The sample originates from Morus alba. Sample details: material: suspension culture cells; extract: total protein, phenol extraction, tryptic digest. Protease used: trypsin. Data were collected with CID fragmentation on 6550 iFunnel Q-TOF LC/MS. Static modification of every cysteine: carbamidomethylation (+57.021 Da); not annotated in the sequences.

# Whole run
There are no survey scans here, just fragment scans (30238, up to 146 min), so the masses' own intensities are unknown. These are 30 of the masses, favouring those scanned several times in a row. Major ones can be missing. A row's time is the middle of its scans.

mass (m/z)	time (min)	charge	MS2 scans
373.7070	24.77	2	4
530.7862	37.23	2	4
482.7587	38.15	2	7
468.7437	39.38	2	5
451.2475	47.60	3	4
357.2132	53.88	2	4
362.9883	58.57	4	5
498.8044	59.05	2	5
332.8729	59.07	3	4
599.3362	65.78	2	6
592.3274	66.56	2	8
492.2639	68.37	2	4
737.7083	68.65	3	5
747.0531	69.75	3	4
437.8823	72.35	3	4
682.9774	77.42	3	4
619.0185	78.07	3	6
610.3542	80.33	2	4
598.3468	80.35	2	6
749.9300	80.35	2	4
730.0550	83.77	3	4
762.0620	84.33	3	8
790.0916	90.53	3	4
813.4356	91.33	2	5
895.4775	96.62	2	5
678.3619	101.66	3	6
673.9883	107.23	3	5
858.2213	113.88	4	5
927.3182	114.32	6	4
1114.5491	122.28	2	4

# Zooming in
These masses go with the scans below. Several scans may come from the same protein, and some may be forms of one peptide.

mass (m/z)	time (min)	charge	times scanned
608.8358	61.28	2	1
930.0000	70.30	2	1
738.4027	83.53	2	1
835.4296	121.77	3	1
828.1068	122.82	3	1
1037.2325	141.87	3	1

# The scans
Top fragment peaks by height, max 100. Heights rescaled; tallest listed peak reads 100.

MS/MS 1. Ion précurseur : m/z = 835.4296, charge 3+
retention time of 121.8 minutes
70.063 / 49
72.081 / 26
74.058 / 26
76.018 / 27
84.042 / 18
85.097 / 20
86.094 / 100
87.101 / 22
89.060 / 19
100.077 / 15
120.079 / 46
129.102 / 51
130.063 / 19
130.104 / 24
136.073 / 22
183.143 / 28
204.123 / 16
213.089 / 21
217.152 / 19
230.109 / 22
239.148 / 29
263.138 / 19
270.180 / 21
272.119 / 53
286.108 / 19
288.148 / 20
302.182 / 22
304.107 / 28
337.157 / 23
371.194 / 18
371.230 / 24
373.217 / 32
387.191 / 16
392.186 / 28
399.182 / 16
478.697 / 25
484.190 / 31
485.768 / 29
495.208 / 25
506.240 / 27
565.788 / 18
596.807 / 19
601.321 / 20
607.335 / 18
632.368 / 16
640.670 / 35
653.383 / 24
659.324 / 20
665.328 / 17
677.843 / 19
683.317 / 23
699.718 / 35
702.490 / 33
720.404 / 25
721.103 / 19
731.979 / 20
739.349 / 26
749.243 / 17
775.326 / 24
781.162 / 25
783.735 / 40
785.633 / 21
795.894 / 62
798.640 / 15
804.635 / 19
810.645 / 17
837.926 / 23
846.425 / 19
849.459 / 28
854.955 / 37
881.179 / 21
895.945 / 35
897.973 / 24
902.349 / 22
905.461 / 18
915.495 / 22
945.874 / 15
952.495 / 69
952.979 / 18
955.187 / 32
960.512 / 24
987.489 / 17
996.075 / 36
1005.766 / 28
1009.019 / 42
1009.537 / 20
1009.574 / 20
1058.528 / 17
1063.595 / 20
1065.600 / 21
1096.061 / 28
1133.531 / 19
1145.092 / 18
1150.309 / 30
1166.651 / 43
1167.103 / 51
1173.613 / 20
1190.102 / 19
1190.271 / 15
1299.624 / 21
Matched peaks: -
Call: unassigned

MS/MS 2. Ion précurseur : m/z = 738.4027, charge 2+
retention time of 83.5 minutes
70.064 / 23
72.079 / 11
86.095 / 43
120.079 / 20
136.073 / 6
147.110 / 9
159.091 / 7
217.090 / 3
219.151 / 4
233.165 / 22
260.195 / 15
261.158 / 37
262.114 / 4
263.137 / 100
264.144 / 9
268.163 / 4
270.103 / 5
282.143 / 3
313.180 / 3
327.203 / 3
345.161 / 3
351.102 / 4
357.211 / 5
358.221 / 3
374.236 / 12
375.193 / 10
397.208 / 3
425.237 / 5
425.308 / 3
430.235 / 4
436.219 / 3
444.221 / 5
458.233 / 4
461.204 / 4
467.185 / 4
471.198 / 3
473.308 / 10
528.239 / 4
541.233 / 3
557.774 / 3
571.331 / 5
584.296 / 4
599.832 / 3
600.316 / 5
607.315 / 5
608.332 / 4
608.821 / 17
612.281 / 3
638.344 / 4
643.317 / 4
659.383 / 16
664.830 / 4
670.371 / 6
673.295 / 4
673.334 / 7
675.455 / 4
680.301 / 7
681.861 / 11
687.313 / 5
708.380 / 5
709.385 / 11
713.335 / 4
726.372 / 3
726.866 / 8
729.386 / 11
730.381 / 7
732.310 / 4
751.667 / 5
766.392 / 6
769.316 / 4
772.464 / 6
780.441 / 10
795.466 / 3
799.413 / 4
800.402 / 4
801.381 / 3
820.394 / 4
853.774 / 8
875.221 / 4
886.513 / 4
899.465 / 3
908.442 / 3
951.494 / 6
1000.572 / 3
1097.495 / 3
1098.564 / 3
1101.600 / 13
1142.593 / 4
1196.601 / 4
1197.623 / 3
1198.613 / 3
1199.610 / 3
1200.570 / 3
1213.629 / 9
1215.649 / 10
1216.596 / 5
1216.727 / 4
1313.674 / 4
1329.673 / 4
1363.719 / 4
Matched peaks: 86.095 [L/I immonium] | 261.158 [b2] | 233.165 [a2] | 120.079 [F immonium] | 659.383 [y5] | 260.195 [y2] | 1101.600 [y9] | 374.236 [y3] | 729.386 [prec-H2O²⁺] | 72.079 [V immonium] | 681.861 [y11²⁺] | 1215.649 [y10] | 473.308 [y4] | 159.091 [W immonium] | 772.464 [y6] | 1216.596 [b10] | 687.313 [b6-NH3] | 357.211 [y3-NH3] | 458.233 [b4-H2O] | 608.332 [y10²⁺] | 799.413 [b7-H2O] | 800.402 [b7-NH3] | 1329.673 [b11] | 886.513 [y7] | 1000.572 [y8] | 1199.610 [b10-H2O isotope] | 327.203 [int. VNL] | 1198.613 [b10-H2O] | 1197.623 [y10-H2O]
Call: IFNTNNLWVNLK
ID confidence: almost certain

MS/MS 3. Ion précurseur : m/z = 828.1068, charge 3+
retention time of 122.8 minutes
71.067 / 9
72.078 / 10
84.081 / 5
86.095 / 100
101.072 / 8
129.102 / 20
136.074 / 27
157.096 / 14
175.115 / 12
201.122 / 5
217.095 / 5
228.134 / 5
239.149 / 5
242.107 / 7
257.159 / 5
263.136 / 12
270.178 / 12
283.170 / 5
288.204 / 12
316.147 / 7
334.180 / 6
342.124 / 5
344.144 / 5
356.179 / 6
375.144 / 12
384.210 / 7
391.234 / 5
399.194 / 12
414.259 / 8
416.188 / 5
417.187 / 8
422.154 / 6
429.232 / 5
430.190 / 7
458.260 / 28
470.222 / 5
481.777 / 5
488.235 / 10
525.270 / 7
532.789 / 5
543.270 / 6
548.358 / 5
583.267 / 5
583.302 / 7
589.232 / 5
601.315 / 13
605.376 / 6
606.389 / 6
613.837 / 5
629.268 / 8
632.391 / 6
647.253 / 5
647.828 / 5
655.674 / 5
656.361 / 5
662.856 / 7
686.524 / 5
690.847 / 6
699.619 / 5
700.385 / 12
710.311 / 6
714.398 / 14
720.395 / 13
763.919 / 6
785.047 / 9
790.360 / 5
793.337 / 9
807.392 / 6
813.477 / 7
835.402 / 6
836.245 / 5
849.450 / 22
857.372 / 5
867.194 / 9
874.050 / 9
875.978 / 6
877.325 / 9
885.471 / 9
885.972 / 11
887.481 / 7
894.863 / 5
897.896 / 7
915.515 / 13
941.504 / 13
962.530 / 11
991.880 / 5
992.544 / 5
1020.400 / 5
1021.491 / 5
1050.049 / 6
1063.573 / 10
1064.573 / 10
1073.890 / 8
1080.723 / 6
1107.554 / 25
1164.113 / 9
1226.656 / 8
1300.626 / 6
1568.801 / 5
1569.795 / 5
Matched peaks: 86.095 [L/I immonium] | 136.074 [Y immonium] | 849.450 [y7] | 714.398 [b7] | 720.395 [y6] | 601.315 [b6] | 941.504 [y16²⁺] | 375.144 [b4] | 288.204 [y2] | 962.530 [y8] | 488.235 [b5] | 1064.573 [y9 isotope] | 1063.573 [y9] | 1226.656 [y10] | 101.072 [Q immonium] | 583.302 [b6-H2O] | 813.477 [b8] | 605.376 [y5] | 470.222 [b5-H2O] | 429.232 [int. SDLL] | 613.837 [y10²⁺] | 481.777 [y8²⁺] | 548.358 [y4]
Call: ATSDLLLVQSDLYTLEDGFIIR
ID confidence: almost certain

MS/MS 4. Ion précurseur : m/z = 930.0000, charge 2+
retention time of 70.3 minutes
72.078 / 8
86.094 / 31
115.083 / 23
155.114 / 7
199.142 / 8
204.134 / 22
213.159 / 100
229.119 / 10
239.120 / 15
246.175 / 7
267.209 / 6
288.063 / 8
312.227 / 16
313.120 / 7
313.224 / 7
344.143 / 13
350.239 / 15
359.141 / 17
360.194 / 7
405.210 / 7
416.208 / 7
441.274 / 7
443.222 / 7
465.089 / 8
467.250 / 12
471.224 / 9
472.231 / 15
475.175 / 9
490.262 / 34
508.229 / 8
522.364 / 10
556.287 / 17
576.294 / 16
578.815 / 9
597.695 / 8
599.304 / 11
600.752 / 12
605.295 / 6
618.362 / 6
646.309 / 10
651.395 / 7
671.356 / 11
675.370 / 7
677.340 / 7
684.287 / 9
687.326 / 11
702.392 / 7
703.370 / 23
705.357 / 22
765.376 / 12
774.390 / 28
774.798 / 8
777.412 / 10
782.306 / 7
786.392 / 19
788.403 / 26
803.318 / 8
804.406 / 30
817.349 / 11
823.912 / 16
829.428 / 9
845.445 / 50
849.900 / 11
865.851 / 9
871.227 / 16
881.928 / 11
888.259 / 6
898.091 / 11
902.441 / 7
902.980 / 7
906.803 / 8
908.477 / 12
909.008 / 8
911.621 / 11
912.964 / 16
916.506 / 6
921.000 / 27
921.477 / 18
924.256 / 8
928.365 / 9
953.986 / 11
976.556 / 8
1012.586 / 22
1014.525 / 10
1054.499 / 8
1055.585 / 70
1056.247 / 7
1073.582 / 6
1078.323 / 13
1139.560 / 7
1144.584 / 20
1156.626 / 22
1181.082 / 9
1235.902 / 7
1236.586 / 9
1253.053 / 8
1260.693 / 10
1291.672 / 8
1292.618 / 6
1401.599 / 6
Matched peaks: 213.159 [b2] | 1055.585 [y10] | 845.445 [y8] | 490.262 [y5] | 86.094 [L/I immonium] | 804.406 [b7] | 774.390 [y14²⁺] | 921.000 [prec-H2O²⁺] | 703.370 [b6] | 204.134 [y2] | 1156.626 [y11] | 705.357 [b13-NH3²⁺] | 786.392 [b7-H2O] | 921.477 [prec-NH3²⁺] | 556.287 [b5] | 312.227 [b3] | 823.912 [y15²⁺] | 344.143 [int. VED] | 765.376 [y14-H2O²⁺] | 229.119 [int. VE] | 578.815 [y11²⁺] | 72.078 [V immonium] | 199.142 [int. VV] | 441.274 [b4] | 416.208 [y4-NH3] | 675.370 [a6]
Call: LVVEDFTPLPSK(carb)GQTGK
ID confidence: more likely than not

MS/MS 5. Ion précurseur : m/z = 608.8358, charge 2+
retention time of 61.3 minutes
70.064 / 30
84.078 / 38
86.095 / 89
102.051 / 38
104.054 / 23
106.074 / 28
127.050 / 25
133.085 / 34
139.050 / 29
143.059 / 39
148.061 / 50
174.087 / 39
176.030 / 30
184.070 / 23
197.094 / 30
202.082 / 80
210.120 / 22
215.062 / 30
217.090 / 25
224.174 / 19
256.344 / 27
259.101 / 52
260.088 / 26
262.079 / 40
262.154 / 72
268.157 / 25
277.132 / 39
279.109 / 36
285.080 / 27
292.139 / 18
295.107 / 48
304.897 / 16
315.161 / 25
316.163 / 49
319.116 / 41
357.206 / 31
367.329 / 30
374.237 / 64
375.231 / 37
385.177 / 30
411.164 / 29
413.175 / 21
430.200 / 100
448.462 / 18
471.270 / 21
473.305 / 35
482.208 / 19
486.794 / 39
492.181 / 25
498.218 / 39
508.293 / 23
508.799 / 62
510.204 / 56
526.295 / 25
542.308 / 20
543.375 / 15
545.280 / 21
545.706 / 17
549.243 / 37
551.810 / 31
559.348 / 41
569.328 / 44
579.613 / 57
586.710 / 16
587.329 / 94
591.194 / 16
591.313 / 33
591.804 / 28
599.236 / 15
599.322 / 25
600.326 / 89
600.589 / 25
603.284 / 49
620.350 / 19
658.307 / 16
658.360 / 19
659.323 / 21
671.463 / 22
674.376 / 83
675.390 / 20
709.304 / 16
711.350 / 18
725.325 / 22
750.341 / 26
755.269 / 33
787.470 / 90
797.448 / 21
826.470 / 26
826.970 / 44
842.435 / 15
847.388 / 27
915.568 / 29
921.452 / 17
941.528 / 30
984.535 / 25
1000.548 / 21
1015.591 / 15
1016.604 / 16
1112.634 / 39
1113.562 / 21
Matched peaks: -
Call: none found

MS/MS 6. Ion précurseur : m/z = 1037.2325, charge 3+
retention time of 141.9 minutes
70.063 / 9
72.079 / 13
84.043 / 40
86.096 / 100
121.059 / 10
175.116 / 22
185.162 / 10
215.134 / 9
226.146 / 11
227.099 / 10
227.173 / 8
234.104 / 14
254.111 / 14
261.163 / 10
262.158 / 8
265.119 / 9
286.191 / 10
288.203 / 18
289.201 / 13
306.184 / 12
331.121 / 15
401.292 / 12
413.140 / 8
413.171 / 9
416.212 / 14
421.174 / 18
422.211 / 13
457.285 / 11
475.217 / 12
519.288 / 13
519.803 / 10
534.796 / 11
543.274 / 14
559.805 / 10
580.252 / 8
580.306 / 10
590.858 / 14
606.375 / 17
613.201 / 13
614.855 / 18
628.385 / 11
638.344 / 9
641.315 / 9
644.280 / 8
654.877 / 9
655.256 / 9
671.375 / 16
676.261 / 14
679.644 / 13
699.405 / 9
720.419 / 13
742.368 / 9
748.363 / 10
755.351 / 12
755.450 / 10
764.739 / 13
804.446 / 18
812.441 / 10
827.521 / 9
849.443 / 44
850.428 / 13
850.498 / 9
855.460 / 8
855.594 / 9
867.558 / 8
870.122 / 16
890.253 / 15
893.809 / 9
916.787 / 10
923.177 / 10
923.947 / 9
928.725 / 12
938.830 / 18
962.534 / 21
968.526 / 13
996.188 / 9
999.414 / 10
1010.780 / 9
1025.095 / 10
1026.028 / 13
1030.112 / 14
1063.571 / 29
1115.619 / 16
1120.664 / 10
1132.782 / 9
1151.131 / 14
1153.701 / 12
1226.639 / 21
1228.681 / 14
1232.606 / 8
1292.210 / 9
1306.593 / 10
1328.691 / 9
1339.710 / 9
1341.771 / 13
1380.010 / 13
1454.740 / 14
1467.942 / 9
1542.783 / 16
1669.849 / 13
Relative to scan 3, this peptide measures about 627.38 Da heavier. Shared peaks include scan 3's y2, y7, y8, y9 and y10. Shifted by that mass: scan 3's b5 to 1115.619 (b10 here), b6 to 1228.681 (b11 here), b7 to 1341.771 (b12 here).
Matched peaks: 86.096 [L/I immonium] | 849.443 [y7] | 84.043 [E-H2O immonium] | 1063.571 [y9] | 175.116 [y1] | 1226.639 [y10] | 962.534 [y8] | 288.203 [y2] | 614.855 [b11²⁺] | 1115.619 [b10] | 1228.681 [b11] | 1454.740 [y12] | 1669.849 [y14] | 1341.771 [b12] | 72.079 [V immonium] | 306.184 [b5-NH3²⁺] | 401.292 [y3] | 628.385 [b5] | 457.285 [b4] | 261.163 [b2] | 1339.710 [y11] | 699.405 [b6] | 70.063 [P immonium]
Call: FLPVK(carb)ATSDLLLVQSDLYTLEDGFIIR
ID confidence: highly likely

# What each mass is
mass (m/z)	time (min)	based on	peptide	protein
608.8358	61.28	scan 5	unlabelled	-
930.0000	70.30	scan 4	LVVEDFTPLPSK(carb)GQTGK (uncertain)	UTP--glucose-1-phosphate uridylyltransferase (W9S3E1), if the peptide is right
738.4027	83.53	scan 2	IFNTNNLWVNLK	UTP--glucose-1-phosphate uridylyltransferase (W9S3E1)
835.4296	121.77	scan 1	unlabelled	-
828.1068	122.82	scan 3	ATSDLLLVQSDLYTLEDGFIIR	UTP--glucose-1-phosphate uridylyltransferase (W9S3E1)
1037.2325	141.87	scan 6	FLPVK(carb)ATSDLLLVQSDLYTLEDGFIIR	UTP--glucose-1-phosphate uridylyltransferase (W9S3E1)

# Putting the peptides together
- Scans 2, 3 and 6: 3 peptides of UTP--glucose-1-phosphate uridylyltransferase (L484_007784, W9S3E1, Morus notabilis). These scans cover residues 299-310 and 364-390 of its 688 residues. Scan 4 may belong here too.